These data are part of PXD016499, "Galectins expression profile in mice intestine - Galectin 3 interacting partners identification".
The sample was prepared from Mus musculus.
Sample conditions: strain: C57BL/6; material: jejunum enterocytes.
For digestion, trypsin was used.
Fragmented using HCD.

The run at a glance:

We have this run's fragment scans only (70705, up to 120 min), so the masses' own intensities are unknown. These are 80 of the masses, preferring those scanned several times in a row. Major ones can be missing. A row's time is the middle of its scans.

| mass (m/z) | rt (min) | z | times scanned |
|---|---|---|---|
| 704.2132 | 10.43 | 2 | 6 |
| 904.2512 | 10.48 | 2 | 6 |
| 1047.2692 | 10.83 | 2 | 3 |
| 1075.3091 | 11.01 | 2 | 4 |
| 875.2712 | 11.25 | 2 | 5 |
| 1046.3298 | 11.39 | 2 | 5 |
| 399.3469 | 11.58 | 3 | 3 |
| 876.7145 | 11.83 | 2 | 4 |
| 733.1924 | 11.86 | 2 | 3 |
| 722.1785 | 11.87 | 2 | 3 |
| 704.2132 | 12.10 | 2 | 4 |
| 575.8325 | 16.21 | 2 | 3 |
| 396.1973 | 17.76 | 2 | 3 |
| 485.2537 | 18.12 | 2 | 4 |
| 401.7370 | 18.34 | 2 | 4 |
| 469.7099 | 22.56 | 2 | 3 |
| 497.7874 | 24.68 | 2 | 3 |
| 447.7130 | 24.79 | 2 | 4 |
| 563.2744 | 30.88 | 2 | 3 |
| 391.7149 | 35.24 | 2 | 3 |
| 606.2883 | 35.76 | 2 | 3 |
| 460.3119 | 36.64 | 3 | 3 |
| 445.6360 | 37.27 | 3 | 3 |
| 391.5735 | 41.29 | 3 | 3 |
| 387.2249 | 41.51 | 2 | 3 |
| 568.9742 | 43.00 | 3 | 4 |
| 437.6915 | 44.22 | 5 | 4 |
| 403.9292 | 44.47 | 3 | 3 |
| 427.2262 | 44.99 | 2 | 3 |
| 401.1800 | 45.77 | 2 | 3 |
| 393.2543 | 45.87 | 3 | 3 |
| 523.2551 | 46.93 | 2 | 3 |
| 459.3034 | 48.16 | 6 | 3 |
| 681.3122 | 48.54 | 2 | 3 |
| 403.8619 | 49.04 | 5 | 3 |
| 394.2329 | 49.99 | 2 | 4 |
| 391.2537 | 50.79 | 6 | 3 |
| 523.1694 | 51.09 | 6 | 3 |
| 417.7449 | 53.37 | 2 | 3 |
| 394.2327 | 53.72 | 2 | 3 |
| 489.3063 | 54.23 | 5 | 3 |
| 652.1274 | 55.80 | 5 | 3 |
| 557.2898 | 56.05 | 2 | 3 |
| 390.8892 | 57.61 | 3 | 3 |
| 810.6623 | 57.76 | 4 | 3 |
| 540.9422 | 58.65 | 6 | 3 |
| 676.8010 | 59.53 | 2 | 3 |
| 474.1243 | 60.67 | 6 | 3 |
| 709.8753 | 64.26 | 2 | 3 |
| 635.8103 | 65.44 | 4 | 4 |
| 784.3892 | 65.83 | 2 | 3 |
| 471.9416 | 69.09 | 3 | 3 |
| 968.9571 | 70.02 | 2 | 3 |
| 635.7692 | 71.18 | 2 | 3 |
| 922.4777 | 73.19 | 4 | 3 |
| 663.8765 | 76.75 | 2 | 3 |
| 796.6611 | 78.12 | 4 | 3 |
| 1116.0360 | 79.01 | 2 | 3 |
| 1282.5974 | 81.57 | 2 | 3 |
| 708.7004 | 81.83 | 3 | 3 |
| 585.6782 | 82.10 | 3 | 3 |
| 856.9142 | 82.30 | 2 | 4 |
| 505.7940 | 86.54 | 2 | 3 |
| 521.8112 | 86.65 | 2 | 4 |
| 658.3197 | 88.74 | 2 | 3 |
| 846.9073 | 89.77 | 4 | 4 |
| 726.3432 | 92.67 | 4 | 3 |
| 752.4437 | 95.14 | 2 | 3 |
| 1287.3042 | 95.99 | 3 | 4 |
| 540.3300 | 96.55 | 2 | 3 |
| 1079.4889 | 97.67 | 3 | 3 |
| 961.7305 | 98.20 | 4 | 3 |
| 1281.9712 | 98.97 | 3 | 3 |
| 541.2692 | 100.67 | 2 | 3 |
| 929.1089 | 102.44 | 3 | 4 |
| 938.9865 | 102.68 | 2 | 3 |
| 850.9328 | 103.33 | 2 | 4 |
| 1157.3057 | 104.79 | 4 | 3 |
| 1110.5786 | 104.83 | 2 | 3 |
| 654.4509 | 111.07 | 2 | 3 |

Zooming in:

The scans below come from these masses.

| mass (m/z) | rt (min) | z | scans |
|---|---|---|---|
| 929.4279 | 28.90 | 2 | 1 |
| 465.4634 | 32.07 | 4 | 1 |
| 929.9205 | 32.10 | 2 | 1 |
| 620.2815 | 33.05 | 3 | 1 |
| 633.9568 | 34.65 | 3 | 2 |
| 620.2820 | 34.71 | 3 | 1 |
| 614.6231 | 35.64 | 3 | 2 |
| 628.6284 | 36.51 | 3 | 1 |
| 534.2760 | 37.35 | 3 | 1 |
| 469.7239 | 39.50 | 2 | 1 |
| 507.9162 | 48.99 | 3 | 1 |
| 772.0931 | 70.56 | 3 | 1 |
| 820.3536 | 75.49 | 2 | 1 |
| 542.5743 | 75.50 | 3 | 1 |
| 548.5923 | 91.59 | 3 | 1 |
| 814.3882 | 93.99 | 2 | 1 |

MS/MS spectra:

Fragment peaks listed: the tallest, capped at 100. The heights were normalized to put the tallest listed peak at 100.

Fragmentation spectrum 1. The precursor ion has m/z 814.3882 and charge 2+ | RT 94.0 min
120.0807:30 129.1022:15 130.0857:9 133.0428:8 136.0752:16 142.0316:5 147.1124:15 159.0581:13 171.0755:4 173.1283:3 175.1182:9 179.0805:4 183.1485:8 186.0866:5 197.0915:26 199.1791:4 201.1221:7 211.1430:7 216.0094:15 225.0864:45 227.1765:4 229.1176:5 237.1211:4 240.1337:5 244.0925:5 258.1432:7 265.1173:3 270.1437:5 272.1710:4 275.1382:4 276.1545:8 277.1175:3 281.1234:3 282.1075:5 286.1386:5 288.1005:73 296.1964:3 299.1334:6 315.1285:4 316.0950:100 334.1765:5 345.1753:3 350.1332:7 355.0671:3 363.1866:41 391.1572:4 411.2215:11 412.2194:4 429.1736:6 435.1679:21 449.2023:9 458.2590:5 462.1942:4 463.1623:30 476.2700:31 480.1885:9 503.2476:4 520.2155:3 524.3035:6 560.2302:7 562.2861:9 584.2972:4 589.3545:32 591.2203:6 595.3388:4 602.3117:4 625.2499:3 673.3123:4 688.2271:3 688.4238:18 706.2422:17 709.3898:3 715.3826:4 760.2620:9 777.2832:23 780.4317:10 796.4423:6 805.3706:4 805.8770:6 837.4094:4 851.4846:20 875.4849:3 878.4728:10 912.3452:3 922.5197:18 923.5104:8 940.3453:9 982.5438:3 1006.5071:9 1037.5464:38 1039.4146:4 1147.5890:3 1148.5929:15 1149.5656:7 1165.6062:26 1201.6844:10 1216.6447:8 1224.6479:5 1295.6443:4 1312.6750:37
Leading candidate: (+26)-C(cam)EFQDAYVLLSEK
ID confidence: 0.90
Runners-up: n/a
Fragment matches: 120.08: Imm-F, 129.10: y(1)-H2O, 130.09: y(1)-NH3, 133.04: Imm-C(cam), 136.08: Imm-Y, 147.11: y(1), 159.06: a(1), 173.13: int. LS-CO, 199.18: int. LL-CO, 201.12: int. LS, 227.18: int. LL, 244.09: int. QD, 258.14: y(2)-H2O, 276.15: y(2), 277.12: int. EF, 288.10: a(2), 315.13: int. QDA, 316.10: b(2), 334.18: int. AYV, 345.18: y(3)-H2O, 350.13: int. DAY, 363.19: y(3), 391.16: int. FQD, 435.17: a(3), 449.20: int. DAYV, 458.26: y(4)-H2O, 462.19: int. FQDA, 463.16: b(3), 476.27: y(4), 589.35: y(5), 591.22: b(4), 688.42: y(6), 706.24: b(5), 760.26: b(6)-NH3, 777.28: b(6), 805.88: p-NH3++, 851.48: y(7), 922.52: y(8), 940.35: b(7), 1037.55: y(9), 1039.41: b(8), 1147.59: y(10)-H2O, 1165.61: y(10), 1295.64: y(11)-NH3, 1312.68: y(11)

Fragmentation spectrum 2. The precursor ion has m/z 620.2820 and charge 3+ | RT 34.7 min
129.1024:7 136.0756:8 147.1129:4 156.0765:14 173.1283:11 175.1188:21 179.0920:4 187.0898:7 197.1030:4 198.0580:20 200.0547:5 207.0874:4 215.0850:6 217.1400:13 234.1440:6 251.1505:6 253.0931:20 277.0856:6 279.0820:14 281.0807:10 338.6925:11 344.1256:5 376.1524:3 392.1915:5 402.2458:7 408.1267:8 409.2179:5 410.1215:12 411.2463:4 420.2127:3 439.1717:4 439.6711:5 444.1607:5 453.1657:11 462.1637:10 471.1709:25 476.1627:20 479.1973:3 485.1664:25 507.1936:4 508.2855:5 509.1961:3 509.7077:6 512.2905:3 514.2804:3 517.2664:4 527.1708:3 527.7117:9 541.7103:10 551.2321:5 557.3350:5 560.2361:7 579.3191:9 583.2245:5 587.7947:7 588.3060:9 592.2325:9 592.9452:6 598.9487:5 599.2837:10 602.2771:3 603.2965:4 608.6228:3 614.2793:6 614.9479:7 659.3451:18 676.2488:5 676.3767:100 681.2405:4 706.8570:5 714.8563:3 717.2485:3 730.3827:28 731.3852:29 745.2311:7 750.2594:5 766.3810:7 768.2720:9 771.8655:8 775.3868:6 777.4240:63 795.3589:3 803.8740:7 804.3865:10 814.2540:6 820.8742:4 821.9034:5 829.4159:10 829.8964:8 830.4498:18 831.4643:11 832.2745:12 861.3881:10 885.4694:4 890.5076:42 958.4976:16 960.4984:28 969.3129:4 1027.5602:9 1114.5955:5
Leading candidate: HN(deam)NC(cam)M(ox)ASHLTPAVYAR
ID confidence: 0.99
Runners-up: n/a
Fragment matches: 136.08: Imm-Y, 175.12: y(1), 251.15: int. HL, 253.09: b(2), 338.69: y(6)++, 392.19: y(3)-NH3, 408.13: b(7)-NH3++, 409.22: y(3), 476.16: b(8)-H2O++, 485.17: b(8)++, 508.29: y(4), 514.28: y(9)++, 527.17: b(4), 541.71: b(9)++, 579.32: y(5), 583.22: b(10)-H2O++, 592.23: b(10)++, 598.95: p-CH4SO+++, 599.28: p-CH4SO+++ iso1, 614.28: p-H2O+++, 659.35: y(6)-NH3, 676.38: y(6), 681.24: b(6)-CH4SO, 745.23: b(6), 768.27: b(7)-CH4SO, 777.42: y(7), 795.36: y(14)-NH3++, 803.87: y(14)++, 814.25: b(7)-H2O, 832.27: b(7), 861.39: y(15)++, 890.51: y(8), 969.31: b(8), 1027.56: y(9), 1114.60: y(10)

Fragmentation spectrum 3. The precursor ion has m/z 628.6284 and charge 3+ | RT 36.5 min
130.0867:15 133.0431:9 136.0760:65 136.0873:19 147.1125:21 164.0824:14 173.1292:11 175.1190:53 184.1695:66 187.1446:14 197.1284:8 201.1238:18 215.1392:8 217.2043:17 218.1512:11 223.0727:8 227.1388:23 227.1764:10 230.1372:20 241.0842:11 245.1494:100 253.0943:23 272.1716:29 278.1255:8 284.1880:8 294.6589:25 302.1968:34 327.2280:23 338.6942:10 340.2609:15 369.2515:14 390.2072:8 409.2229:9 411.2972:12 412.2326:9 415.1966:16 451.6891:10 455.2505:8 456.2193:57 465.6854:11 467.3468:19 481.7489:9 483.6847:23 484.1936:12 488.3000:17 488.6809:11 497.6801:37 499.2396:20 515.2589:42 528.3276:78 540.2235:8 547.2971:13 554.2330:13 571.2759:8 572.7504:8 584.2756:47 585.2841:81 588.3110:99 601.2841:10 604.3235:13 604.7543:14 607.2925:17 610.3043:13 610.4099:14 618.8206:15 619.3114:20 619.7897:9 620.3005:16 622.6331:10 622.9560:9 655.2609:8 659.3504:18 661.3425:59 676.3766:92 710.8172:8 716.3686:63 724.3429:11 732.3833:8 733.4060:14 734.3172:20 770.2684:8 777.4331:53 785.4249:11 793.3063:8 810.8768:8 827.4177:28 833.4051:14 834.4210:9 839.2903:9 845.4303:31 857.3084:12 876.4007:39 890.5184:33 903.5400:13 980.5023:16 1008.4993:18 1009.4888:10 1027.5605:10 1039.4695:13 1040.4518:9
Relative to scan 2, the neutral mass is about 25.04 Da heavier. The peaks in common include that scan's y(1), y(3), y(6), y(6)++, y(7), y(8) and y(9). Shifted by that mass, divided by the ion's charge: scan 2's b(2) to 278.13, b(6) to 770.27, b(7) to 857.31, b(8)++ to 497.68, b(9)++ to 554.23.
Leading candidate: (+26)-HNNC(cam)M(ox)ASHLTPAVYAR
ID confidence: 0.85
Runners-up: n/a
Fragment matches: 133.04: Imm-C(cam), 136.08: Imm-Y, 136.09: a(1), 164.08: b(1), 175.12: y(1), 278.13: b(2), 338.69: y(6)++, 409.22: y(3), 488.68: b(8)-H2O++, 497.68: b(8)++, 554.23: b(9)++, 604.75: b(10)++, 607.29: p-CH4SO+++, 622.63: p-H2O+++, 622.96: p-NH3+++, 659.35: y(6)-NH3, 676.38: y(6), 770.27: b(6), 777.43: y(7), 793.31: b(7)-CH4SO, 839.29: b(7)-H2O, 857.31: b(7), 890.52: y(8), 1027.56: y(9)

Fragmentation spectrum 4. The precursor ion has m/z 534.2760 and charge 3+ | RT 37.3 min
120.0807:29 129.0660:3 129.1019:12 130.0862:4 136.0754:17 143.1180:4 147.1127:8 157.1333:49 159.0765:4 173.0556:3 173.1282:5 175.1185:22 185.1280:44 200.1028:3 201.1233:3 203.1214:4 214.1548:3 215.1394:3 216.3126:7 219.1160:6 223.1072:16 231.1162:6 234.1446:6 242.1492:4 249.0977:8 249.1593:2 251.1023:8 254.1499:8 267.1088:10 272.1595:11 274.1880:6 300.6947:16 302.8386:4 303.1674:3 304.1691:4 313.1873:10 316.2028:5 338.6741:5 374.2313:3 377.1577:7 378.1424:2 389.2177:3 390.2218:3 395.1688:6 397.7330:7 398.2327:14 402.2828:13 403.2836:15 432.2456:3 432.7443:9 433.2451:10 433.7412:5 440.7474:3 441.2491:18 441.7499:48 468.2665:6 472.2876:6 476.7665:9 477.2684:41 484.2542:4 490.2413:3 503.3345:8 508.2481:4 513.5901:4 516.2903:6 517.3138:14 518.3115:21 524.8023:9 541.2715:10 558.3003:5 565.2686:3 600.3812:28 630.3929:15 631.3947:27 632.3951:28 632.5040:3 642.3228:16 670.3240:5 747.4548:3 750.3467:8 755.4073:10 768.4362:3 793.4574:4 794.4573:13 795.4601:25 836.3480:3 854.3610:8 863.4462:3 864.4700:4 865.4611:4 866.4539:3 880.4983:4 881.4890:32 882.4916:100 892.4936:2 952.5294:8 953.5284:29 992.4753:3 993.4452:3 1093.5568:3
Leading candidate: EHQISSGDFPSLRK
ID confidence: 0.90
Runners-up: n/a
Fragment matches: 120.08: Imm-F, 129.10: y(1)-H2O, 130.09: y(1)-NH3, 147.11: y(1), 249.10: b(2)-H2O, 267.11: b(2), 300.69: y(5)++, 374.23: y(6)++, 377.16: b(3)-H2O, 378.14: b(3)-NH3, 395.17: b(3), 490.24: b(4)-H2O, 503.33: y(4), 508.25: b(4), 600.38: y(5), 747.45: y(6), 836.35: b(8)-H2O, 854.36: b(8), 1093.56: y(10)
Likely interfering peptide: LASYLDKVR/2 at m/z 532.81, with 175.12: y(1), 185.13: b(2), 272.16: b(3), 274.19: y(2), 402.28: y(3), 630.39: y(5), 793.46: y(6)

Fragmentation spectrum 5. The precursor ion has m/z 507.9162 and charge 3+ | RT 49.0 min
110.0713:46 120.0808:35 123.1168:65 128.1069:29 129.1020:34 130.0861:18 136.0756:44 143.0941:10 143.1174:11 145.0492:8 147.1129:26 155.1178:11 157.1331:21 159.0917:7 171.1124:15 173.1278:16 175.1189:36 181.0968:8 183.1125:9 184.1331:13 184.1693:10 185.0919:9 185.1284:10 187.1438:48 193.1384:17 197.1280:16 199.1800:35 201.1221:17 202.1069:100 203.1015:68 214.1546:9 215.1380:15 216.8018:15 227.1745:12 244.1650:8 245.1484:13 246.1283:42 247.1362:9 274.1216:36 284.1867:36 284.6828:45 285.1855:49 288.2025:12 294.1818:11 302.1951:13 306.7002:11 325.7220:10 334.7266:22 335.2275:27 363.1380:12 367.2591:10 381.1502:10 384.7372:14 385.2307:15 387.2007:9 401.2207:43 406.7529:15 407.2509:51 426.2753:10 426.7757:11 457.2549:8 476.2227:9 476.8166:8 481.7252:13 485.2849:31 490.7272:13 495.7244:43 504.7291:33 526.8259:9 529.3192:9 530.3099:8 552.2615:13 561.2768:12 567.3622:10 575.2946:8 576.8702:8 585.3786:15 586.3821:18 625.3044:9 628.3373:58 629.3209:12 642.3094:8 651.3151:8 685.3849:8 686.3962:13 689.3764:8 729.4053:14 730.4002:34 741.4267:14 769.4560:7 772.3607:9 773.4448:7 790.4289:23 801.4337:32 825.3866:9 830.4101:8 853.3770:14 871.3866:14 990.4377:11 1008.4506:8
Leading candidate: EGGHIVYDHLPTPS
ID confidence: 0.80
Runners-up: n/a
Fragment matches: 110.07: Imm-H, 136.08: Imm-Y, 185.09: y(2)-H2O, 203.10: y(2), 363.14: b(4)-H2O, 381.15: b(4), 476.22: b(5)-H2O, 495.72: b(9)-H2O++, 504.73: b(9)++, 552.26: b(10)-H2O++, 561.28: b(10)++, 575.29: b(6)-H2O, 651.32: b(12)-H2O++, 853.38: b(8)-H2O, 871.39: b(8), 990.44: b(9)-H2O, 1008.45: b(9)

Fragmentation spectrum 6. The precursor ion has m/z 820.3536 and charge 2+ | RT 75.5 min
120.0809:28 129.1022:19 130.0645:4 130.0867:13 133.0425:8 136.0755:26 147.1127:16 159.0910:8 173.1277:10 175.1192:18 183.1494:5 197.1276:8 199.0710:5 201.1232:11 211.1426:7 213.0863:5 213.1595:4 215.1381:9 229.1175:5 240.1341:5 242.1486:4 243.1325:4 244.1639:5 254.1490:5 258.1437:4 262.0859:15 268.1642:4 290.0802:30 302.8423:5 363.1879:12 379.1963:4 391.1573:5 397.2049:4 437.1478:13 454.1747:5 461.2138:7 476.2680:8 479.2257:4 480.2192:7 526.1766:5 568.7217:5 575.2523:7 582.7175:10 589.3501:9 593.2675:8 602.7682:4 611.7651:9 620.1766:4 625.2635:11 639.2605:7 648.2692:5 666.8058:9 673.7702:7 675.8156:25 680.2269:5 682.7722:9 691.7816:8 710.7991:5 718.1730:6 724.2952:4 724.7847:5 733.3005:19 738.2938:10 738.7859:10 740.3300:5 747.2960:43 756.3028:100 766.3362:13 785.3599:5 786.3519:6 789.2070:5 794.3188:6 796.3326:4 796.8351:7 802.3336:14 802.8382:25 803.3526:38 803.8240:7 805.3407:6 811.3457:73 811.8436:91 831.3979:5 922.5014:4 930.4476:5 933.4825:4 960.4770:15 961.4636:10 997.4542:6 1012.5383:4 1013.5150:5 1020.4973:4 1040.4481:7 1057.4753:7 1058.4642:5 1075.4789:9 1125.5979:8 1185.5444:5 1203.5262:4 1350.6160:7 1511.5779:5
Compared with scan 1, this peptide measures about 11.93 Da heavier. Shared peaks include that scan's y(1), y(3), y(4), y(5) and y(8). Shifted by that mass: that scan's b(5) to 718.17, b(6) to 789.21.
Leading candidate: C(cam)EFQDAYVLLSEK, carrying a calcium ion in place of two protons (+37.947 Da) at an undetermined site
ID confidence: 0.90
Runners-up: n/a
Fragment matches: 120.08: Imm-F, 129.10: y(1)-H2O, 130.09: y(1)-NH3, 133.04: a(1), 136.08: Imm-Y, 147.11: y(1), 258.14: y(2)-H2O, 262.09: a(2), 290.08: b(2), 363.19: y(3), 437.15: b(3), 476.27: y(4), 589.35: y(5), 593.27: y(10)-H2O++, 666.81: y(11)-H2O++, 675.82: y(11)++, 718.17: b(5), 740.33: y(12)++, 789.21: b(6), 811.35: p-H2O++, 811.84: p-NH3++, 922.50: y(8), 1057.48: y(9)-H2O, 1058.46: y(9)-NH3, 1075.48: y(9), 1185.54: y(10)-H2O, 1203.53: y(10), 1350.62: y(11)

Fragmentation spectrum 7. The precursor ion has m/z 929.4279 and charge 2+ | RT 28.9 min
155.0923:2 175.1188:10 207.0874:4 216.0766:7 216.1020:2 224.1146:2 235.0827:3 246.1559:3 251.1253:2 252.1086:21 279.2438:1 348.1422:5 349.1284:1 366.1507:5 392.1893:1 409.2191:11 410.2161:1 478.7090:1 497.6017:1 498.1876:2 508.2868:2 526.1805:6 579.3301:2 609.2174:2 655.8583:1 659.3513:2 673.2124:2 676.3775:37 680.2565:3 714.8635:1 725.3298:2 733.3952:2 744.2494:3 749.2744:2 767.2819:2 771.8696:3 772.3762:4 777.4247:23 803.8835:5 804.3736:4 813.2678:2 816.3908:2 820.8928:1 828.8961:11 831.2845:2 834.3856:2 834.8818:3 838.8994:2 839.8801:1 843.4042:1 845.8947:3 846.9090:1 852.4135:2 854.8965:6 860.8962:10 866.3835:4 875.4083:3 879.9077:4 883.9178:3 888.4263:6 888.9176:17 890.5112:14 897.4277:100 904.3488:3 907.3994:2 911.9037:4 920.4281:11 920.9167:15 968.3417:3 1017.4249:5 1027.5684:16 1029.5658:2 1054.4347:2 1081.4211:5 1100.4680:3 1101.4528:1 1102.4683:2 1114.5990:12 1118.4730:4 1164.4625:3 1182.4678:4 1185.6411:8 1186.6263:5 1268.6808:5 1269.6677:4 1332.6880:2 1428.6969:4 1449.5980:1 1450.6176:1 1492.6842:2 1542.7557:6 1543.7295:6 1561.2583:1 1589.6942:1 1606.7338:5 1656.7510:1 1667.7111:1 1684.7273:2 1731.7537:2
Relative to scan 2, this peptide measures about 0.98 Da lighter. The peaks in common include scan 2's y(4), y(5), y(6), y(7), y(8), y(9), y(10) and y(14)++. Shifted by that mass: that scan's b(2) to 252.11, b(4) to 526.18, b(6) to 744.25, b(7) to 831.28, b(8) to 968.34.
Leading candidate: HNNC(cam)M(ox)ASHLTPAVYAR
ID confidence: 0.99
Runners-up: n/a
Fragment matches: 175.12: y(1), 224.11: a(2), 235.08: b(2)-NH3, 246.16: y(2), 252.11: b(2), 348.14: b(3)-H2O, 349.13: b(3)-NH3, 366.15: b(3), 392.19: y(3)-NH3, 409.22: y(3), 498.19: a(4), 508.29: y(4), 526.18: b(4), 579.33: y(5), 609.22: b(5)-CH4SO, 659.35: y(6)-NH3, 673.21: b(5), 676.38: y(6), 680.26: b(6)-CH4SO, 725.33: b(13)++, 744.25: b(6), 777.42: y(7), 803.88: y(14)++, 813.27: b(7)-H2O, 828.90: y(15)-CH4SO++, 831.28: b(7), 860.90: y(15)++, 890.51: y(8), 897.43: p-CH4SO++, 904.35: b(8)-CH4SO, 920.43: p-H2O++, 920.92: p-NH3++, 968.34: b(8), 1017.42: b(9)-CH4SO, 1027.57: y(9), 1081.42: b(9), 1114.60: y(10), 1118.47: b(10)-CH4SO, 1164.46: b(10)-H2O, 1182.47: b(10), 1185.64: y(11), 1268.68: y(12)-CH4SO, 1332.69: y(12), 1428.70: y(13)-CH4SO, 1492.68: y(13), 1542.76: y(14)-CH4SO, 1589.69: y(14)-NH3, 1606.73: y(14)

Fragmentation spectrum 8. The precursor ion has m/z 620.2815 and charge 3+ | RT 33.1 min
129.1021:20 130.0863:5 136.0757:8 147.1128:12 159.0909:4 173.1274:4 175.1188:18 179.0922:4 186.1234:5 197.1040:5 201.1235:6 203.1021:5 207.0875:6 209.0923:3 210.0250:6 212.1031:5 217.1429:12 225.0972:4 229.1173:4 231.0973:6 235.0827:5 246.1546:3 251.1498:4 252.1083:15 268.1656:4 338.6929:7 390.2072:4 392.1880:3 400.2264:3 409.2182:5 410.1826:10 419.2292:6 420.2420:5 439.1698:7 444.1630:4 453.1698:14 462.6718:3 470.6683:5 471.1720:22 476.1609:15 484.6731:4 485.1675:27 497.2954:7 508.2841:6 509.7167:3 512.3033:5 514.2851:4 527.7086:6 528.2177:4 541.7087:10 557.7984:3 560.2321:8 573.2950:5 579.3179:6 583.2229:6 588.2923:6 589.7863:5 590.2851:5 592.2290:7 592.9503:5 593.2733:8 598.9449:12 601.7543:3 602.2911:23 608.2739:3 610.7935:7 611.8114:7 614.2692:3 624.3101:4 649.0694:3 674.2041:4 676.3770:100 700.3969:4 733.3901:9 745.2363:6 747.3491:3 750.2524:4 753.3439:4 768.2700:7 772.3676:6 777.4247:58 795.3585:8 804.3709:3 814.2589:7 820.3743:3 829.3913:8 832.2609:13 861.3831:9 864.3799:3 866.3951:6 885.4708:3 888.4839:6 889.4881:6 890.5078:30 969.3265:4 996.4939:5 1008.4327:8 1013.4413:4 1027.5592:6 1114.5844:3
Same precursor as scan 2, but 2 min earlier. A modification may sit on another residue here, which would move the fragments between the two sites. The peaks in common include that scan's y(6), y(6)++, y(7), y(8), y(9), y(9)++, y(10) and y(15)++.
Leading candidate: HNN(deam)C(cam)M(ox)ASHLTPAVYAR
ID confidence: 0.95
Runners-up: n/a
Fragment matches: 136.08: Imm-Y, 175.12: y(1), 197.10: int. SH-CO, 207.09: int. SH-H2O, 225.10: int. SH, 235.08: b(2)-NH3, 246.15: y(2), 251.15: int. HL, 252.11: b(2), 268.17: int. PAV, 338.69: y(6)++, 392.19: y(3)-NH3, 409.22: y(3), 476.16: b(8)-H2O++, 485.17: b(8)++, 508.28: y(4), 514.29: y(9)++, 541.71: b(9)++, 557.80: y(10)++, 579.32: y(5), 583.22: b(10)-H2O++, 592.23: b(10)++, 598.94: p-CH4SO+++, 614.27: p-H2O+++, 674.20: b(5), 676.38: y(6), 745.24: b(6), 768.27: b(7)-CH4SO, 772.37: y(14)-CH4SO++, 777.42: y(7), 795.36: y(14)-H2O++, 804.37: y(14)++, 814.26: b(7)-H2O, 829.39: y(15)-CH4SO++, 832.26: b(7), 861.38: y(15)++, 890.51: y(8), 969.33: b(8), 1027.56: y(9), 1114.58: y(10)

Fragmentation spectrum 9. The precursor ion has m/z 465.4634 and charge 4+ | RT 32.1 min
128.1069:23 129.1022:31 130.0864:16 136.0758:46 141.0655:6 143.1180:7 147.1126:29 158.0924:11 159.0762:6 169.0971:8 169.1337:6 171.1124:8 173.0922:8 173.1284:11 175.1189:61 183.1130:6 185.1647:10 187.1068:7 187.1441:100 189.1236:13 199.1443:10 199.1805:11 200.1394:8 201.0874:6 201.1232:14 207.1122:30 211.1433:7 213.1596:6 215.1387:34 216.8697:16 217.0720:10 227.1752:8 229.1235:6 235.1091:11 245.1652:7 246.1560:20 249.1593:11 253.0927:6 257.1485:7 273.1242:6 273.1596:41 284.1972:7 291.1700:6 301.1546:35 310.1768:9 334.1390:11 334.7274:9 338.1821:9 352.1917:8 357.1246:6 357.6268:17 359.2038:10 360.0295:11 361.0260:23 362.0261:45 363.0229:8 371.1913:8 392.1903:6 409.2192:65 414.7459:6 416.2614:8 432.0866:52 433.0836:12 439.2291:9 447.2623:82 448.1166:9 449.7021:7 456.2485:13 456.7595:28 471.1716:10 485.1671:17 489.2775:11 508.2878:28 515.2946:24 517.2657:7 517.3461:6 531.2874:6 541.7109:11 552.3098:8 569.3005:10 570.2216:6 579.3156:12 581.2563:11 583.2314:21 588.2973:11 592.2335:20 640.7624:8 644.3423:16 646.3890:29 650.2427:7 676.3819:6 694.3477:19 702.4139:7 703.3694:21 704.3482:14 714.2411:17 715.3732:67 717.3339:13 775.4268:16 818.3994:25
The same neutral mass as scan 2, at another charge, but 3 min earlier. Shared peaks include scan 2's b(2), b(8)++, b(9)++, b(10)++, y(1), y(3), y(4) and y(6).
Leading candidate: HN(deam)NC(cam)M(ox)ASHLTPAVYAR
ID confidence: 0.75
Runners-up: HN(deam)NC(cam)MASH(ox)LTPAVYAR (0.15); HNN(deam)C(cam)M(ox)ASHLTPAVYAR (0.05)
Localization is not certain.
Fragment matches under the best match: 136.08: Imm-Y, 158.09: y(1)-NH3, 175.12: y(1), 246.16: y(2), 253.09: b(2), 392.19: y(3)-NH3, 409.22: y(3), 485.17: b(8)++, 508.29: y(4), 541.71: b(9)++, 583.23: b(10)-H2O++, 592.23: b(10)++, 640.76: b(11)++, 676.38: y(6)

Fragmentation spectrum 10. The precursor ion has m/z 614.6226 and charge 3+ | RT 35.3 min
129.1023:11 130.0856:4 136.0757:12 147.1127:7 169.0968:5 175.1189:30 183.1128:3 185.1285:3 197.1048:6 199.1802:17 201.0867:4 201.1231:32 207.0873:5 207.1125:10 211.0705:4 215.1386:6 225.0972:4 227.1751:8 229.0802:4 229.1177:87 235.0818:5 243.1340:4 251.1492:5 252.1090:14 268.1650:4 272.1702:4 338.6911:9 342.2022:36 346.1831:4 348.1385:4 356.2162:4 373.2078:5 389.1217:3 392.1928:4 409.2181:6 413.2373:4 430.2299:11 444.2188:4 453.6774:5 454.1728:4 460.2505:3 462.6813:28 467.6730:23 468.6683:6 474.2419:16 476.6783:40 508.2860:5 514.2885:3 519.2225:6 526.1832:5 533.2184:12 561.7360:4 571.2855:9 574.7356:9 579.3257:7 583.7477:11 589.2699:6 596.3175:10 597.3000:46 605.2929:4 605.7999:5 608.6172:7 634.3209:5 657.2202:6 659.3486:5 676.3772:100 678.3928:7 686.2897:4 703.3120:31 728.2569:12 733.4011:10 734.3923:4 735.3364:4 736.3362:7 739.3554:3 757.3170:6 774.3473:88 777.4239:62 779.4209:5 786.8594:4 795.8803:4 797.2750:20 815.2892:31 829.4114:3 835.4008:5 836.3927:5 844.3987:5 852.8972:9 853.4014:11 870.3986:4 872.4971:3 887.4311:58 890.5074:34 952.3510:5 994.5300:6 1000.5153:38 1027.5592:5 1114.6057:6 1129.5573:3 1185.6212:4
Against scan 7, this peptide measures about 16.00 Da lighter. Shared peaks include scan 7's y(4), y(5), y(6), y(7), y(8), y(9), y(10) and y(11). Moved by the same mass, divided by the ion's charge: scan 7's b(5) to 657.22, b(6) to 728.26, b(7) to 815.29, b(8) to 952.35, y(14)++ to 795.88.
Leading candidate: HNNC(cam)MASHLTPAVYAR
ID confidence: 0.99
Runners-up: n/a
Fragment matches: 136.08: Imm-Y, 169.10: int. PA, 175.12: y(1), 197.10: int. SH-CO, 207.09: int. SH-H2O, 215.14: int. LT, 225.10: int. SH, 235.08: b(2)-NH3, 251.15: int. HL, 252.11: b(2), 268.17: int. PAV, 338.69: y(6)++, 348.14: b(3)-H2O, 389.12: int. NNC(cam), 392.19: y(3)-NH3, 409.22: y(3), 467.67: b(8)-H2O++, 476.68: b(8)++, 508.29: y(4), 514.29: y(9)++, 526.18: b(4), 533.22: b(9)++, 574.74: b(10)-H2O++, 579.33: y(5), 583.75: b(10)++, 608.62: p-H2O+++, 657.22: b(5), 659.35: y(6)-NH3, 676.38: y(6), 728.26: b(6), 777.42: y(7), 795.88: y(14)++, 797.28: b(7)-H2O, 815.29: b(7), 844.40: y(15)-NH3++, 852.90: y(15)++, 853.40: y(15)++ iso1, 872.50: y(8)-H2O, 890.51: y(8), 952.35: b(8), 1027.56: y(9), 1114.61: y(10), 1185.62: y(11)
Likely interfering peptide: VEIIANDQGNR/2 at m/z 614.82, with 229.12: b(2), 342.20: b(3), 346.18: y(3), 474.24: y(4), 589.27: y(5), 703.31: y(6), 774.35: y(7), 887.43: y(8), 1000.52: y(9), 1129.56: y(10)

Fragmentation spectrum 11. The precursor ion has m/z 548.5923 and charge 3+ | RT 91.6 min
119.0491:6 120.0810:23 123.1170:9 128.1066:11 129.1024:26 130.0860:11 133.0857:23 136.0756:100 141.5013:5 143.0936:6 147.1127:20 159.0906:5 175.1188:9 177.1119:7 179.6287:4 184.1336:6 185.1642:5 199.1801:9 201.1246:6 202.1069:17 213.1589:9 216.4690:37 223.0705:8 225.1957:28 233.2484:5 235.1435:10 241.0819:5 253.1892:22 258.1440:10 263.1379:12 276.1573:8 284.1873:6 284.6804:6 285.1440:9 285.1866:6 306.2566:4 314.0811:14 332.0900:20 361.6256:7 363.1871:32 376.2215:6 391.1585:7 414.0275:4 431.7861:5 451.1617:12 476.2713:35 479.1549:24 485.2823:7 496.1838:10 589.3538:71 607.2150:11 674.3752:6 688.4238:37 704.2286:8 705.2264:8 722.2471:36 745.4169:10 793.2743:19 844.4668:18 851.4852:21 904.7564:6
Relative to scan 6, the neutral mass is about 4.06 Da heavier. Shared peaks include that scan's y(1), y(3), y(4) and y(5). Moved by the same mass: that scan's b(5) to 722.25, b(6) to 793.27.
Leading candidate: (ac)-C(cam)EFQDAYVLLSEK
ID confidence: 0.90
Runners-up: n/a
Fragment matches: 120.08: Imm-F, 129.10: y(1)-H2O, 130.09: y(1)-NH3, 136.08: Imm-Y, 147.11: y(1), 185.16: int. VL-CO, 201.12: int. LS, 213.16: int. VL, 235.14: int. YV-CO, 258.14: y(2)-H2O, 263.14: int. YV, 276.16: y(2), 314.08: b(2)-H2O, 332.09: b(2), 363.19: y(3), 376.22: int. YVL, 391.16: int. FQD, 451.16: a(3), 476.27: y(4), 479.15: b(3), 589.35: y(5), 607.22: b(4), 688.42: y(6), 704.23: b(5)-H2O, 722.25: b(5), 793.27: b(6), 851.49: y(7)

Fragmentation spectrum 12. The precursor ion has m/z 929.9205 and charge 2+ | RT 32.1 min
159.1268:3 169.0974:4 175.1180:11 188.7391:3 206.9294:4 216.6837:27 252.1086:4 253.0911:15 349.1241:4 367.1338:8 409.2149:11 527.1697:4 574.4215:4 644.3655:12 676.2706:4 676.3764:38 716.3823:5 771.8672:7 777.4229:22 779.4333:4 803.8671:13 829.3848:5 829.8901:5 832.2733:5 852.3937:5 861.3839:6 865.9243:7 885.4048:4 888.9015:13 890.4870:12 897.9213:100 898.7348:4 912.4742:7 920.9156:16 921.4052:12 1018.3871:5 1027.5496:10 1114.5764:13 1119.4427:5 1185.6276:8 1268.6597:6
The same neutral mass as scan 2, at another charge, but 3 min earlier. The peaks in common include that scan's y(3), y(6), y(7), y(8), y(9), y(10), y(14)++ and y(15)++.
Leading candidate: HN(deam)NC(cam)M(ox)ASHLTPAVYAR
ID confidence: 0.95
Runners-up: n/a
Fragment matches: 169.10: int. PA, 175.12: y(1), 253.09: b(2), 349.12: b(3)-H2O, 367.13: b(3), 409.21: y(3), 527.17: b(4), 676.27: b(12)++, 676.38: y(6), 771.87: y(14)-CH4SO++, 777.42: y(7), 803.87: y(14)++, 829.38: y(15)-CH4SO++, 829.89: y(15)-CH4SO++ iso1, 832.27: b(7), 852.39: y(15)-H2O++, 861.38: y(15)++, 890.49: y(8), 920.92: p-H2O++, 921.41: p-NH3++, 1027.55: y(9), 1114.58: y(10), 1185.63: y(11), 1268.66: y(12)-CH4SO

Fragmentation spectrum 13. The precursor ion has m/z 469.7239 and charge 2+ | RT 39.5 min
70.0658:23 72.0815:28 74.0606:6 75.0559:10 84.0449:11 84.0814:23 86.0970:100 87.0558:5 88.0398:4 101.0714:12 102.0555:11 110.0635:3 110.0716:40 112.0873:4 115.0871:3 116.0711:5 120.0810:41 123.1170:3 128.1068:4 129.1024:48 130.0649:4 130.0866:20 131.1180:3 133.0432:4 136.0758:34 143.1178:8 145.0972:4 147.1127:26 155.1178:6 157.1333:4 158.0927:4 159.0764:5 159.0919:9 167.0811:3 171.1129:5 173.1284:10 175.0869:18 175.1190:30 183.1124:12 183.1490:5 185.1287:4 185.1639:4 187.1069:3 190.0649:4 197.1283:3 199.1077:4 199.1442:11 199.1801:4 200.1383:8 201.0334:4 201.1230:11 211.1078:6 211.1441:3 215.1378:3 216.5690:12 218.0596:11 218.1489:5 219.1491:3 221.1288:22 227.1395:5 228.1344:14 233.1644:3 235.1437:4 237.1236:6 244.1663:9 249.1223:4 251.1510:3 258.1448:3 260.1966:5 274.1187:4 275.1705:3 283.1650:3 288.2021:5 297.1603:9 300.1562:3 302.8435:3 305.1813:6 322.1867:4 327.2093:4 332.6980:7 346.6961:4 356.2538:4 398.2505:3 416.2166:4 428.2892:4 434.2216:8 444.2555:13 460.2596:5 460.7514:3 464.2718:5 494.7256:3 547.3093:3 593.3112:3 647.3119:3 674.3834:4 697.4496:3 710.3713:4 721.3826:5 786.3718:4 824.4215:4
Leading candidate: unassigned

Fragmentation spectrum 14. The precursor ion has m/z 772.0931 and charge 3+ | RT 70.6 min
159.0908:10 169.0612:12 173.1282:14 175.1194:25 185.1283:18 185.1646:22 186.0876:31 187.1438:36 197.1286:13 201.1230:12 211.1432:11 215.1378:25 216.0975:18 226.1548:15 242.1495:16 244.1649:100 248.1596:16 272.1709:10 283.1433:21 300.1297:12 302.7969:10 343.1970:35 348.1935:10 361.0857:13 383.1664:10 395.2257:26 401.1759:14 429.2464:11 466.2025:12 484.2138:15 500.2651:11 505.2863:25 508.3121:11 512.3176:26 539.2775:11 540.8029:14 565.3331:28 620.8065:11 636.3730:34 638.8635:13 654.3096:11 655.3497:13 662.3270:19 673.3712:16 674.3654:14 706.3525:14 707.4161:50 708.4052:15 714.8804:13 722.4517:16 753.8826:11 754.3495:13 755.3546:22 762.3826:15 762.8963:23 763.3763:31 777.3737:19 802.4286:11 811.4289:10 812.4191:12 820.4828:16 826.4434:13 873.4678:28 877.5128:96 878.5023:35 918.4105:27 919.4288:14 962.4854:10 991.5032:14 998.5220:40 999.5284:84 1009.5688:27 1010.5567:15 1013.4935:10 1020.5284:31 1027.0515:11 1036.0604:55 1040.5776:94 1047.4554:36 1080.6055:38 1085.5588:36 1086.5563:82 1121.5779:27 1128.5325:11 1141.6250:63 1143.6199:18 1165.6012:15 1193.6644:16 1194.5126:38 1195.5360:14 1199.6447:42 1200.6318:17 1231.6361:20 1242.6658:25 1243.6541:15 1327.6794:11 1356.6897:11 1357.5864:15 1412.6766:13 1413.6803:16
Leading candidate: LRELPLTADALTFAEVSKDPK
ID confidence: 0.90
Runners-up: n/a
Fragment matches: 226.15: y(2)-H2O, 244.16: y(2), 505.29: b(9)++, 512.32: b(4), 540.80: b(10)++, 638.86: b(12)-H2O++, 722.45: b(6), 802.43: y(7), 873.47: y(8), 877.51: b(8)-NH3, 1009.57: b(9), 1020.53: y(9), 1027.05: b(19)-H2O++, 1036.06: b(19)++, 1080.61: b(10), 1121.58: y(10)
Likely interfering peptide: ANNTTYGLAAGLFTK/2 at m/z 771.40, with 186.09: b(2), 248.16: y(2), 300.13: b(3), 395.23: y(3), 401.18: b(4), 508.31: y(4), 565.33: y(5), 636.37: y(6), 1040.58: y(10), 1141.63: y(11), 1242.67: y(12)

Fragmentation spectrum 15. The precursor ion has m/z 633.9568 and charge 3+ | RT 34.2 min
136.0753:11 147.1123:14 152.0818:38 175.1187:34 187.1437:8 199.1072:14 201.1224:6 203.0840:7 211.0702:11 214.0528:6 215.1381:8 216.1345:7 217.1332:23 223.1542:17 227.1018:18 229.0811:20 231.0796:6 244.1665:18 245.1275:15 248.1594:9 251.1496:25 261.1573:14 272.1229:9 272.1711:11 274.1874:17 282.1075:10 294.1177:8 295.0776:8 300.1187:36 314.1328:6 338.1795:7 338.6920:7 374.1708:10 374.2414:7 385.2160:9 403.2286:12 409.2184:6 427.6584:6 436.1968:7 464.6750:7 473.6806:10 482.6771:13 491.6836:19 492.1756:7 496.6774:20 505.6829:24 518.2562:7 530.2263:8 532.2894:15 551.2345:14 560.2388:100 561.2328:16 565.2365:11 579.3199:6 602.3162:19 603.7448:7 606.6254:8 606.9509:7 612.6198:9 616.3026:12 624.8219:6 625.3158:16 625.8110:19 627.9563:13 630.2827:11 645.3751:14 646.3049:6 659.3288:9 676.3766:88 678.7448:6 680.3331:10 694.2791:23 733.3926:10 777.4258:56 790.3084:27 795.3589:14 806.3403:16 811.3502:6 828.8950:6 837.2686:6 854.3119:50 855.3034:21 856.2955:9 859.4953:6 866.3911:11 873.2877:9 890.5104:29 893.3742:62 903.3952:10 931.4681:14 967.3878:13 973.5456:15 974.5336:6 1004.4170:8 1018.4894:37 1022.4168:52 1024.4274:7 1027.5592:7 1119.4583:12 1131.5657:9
Relative to scan 7, this peptide measures about 42.01 Da heavier. Shared peaks include scan 7's y(1), y(3), y(5), y(6), y(7), y(8) and y(9). Shifted by that mass: that scan's b(2) to 294.12, b(7) to 873.29.
Leading candidate: (ac)-HNNC(cam)M(ox)ASHLTPAVYAR
ID confidence: 0.80
Runners-up: n/a
Fragment matches: 136.08: Imm-Y, 152.08: a(1), 175.12: y(1), 294.12: b(2), 338.18: int. SHL, 338.69: y(6)++, 409.22: y(3), 496.68: b(8)-H2O++, 505.68: b(8)++, 579.32: y(5), 603.74: b(10)-H2O++, 612.62: p-CH4SO+++, 627.96: p-H2O+++, 676.38: y(6), 777.43: y(7), 795.36: y(14)-NH3++, 873.29: b(7), 890.51: y(8), 1027.56: y(9)

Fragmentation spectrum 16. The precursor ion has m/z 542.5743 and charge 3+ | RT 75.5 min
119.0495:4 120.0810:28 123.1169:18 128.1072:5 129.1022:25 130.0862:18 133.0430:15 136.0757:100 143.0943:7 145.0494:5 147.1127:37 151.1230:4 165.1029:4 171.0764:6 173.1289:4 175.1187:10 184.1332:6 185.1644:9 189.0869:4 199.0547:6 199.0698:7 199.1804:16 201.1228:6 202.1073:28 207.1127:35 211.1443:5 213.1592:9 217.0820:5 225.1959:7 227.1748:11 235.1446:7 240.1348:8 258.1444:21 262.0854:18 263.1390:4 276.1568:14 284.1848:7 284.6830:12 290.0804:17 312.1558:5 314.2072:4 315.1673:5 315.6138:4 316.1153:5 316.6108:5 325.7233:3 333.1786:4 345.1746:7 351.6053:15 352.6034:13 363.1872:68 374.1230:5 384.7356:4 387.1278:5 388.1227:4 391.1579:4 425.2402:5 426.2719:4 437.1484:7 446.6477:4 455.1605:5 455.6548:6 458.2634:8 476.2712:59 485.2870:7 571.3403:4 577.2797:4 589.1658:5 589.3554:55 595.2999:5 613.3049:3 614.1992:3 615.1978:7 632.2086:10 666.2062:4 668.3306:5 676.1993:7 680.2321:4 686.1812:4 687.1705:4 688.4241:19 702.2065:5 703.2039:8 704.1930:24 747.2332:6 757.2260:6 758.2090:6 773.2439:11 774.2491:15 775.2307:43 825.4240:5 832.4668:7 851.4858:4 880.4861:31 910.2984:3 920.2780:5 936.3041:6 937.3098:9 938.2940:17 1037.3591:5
Compared with scan 1, this peptide measures about 2.06 Da lighter. The peaks in common include that scan's y(1), y(2), y(3), y(4), y(5), y(6) and y(7). Moved by the same mass: that scan's b(5) to 704.19, b(6) to 775.23, b(7) to 938.29, b(8) to 1037.36.
Leading candidate: C(cam)EFQDAYVLLSEK plus an aluminium ion in place of three protons (+23.958 Da), site not determined
ID confidence: 0.90
Runners-up: n/a
Fragment matches: 120.08: Imm-F, 129.10: y(1)-H2O, 130.09: y(1)-NH3, 133.04: a(1), 136.08: Imm-Y, 147.11: y(1), 173.13: int. LS-CO, 185.16: int. VL-CO, 189.09: int. SE-CO, 199.07: int. SE-H2O, 199.18: int. LL-CO, 201.12: int. LS, 213.16: int. VL, 217.08: int. SE, 227.17: int. LL, 235.14: int. YV-CO, 258.14: y(2)-H2O, 262.09: a(2), 263.14: int. YV, 276.16: y(2), 290.08: b(2), 314.21: int. LLS, 345.17: y(3)-H2O, 363.19: y(3), 437.15: b(3), 458.26: y(4)-H2O, 476.27: y(4), 571.34: y(5)-H2O, 589.36: y(5), 676.20: a(5), 686.18: b(5)-H2O, 687.17: b(5)-NH3, 688.42: y(6), 704.19: b(5), 747.23: a(6), 757.23: b(6)-H2O, 758.21: b(6)-NH3, 775.23: b(6), 851.49: y(7), 910.30: a(7), 920.28: b(7)-H2O, 938.29: b(7), 1037.36: b(8)

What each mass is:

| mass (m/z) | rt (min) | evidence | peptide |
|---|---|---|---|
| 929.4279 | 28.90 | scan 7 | HNNC(cam)M(ox)ASHLTPAVYAR |
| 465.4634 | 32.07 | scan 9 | HN(deam)NC(cam)M(ox)ASHLTPAVYAR (site uncertain) |
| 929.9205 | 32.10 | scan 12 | HN(deam)NC(cam)M(ox)ASHLTPAVYAR |
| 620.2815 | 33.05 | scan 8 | HNN(deam)C(cam)M(ox)ASHLTPAVYAR |
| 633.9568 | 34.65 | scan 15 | (ac)-HNNC(cam)M(ox)ASHLTPAVYAR (uncertain) |
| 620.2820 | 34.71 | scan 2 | HN(deam)NC(cam)M(ox)ASHLTPAVYAR |
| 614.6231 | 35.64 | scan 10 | HNNC(cam)MASHLTPAVYAR |
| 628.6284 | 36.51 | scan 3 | (+26)-HNNC(cam)M(ox)ASHLTPAVYAR |
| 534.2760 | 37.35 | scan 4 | EHQISSGDFPSLRK |
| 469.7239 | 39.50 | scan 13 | unassigned |
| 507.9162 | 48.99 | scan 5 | EGGHIVYDHLPTPS (uncertain) |
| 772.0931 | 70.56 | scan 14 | LRELPLTADALTFAEVSKDPK |
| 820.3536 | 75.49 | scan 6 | C(cam)EFQDAYVLLSEK with a calcium ion in place of two protons (+37.947 Da) (unlocalised) |
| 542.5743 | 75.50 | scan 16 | C(cam)EFQDAYVLLSEK with an aluminium ion in place of three protons (+23.958 Da); the site is not settled |
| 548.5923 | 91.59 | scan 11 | (ac)-C(cam)EFQDAYVLLSEK |
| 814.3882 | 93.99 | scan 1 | (+26)-C(cam)EFQDAYVLLSEK |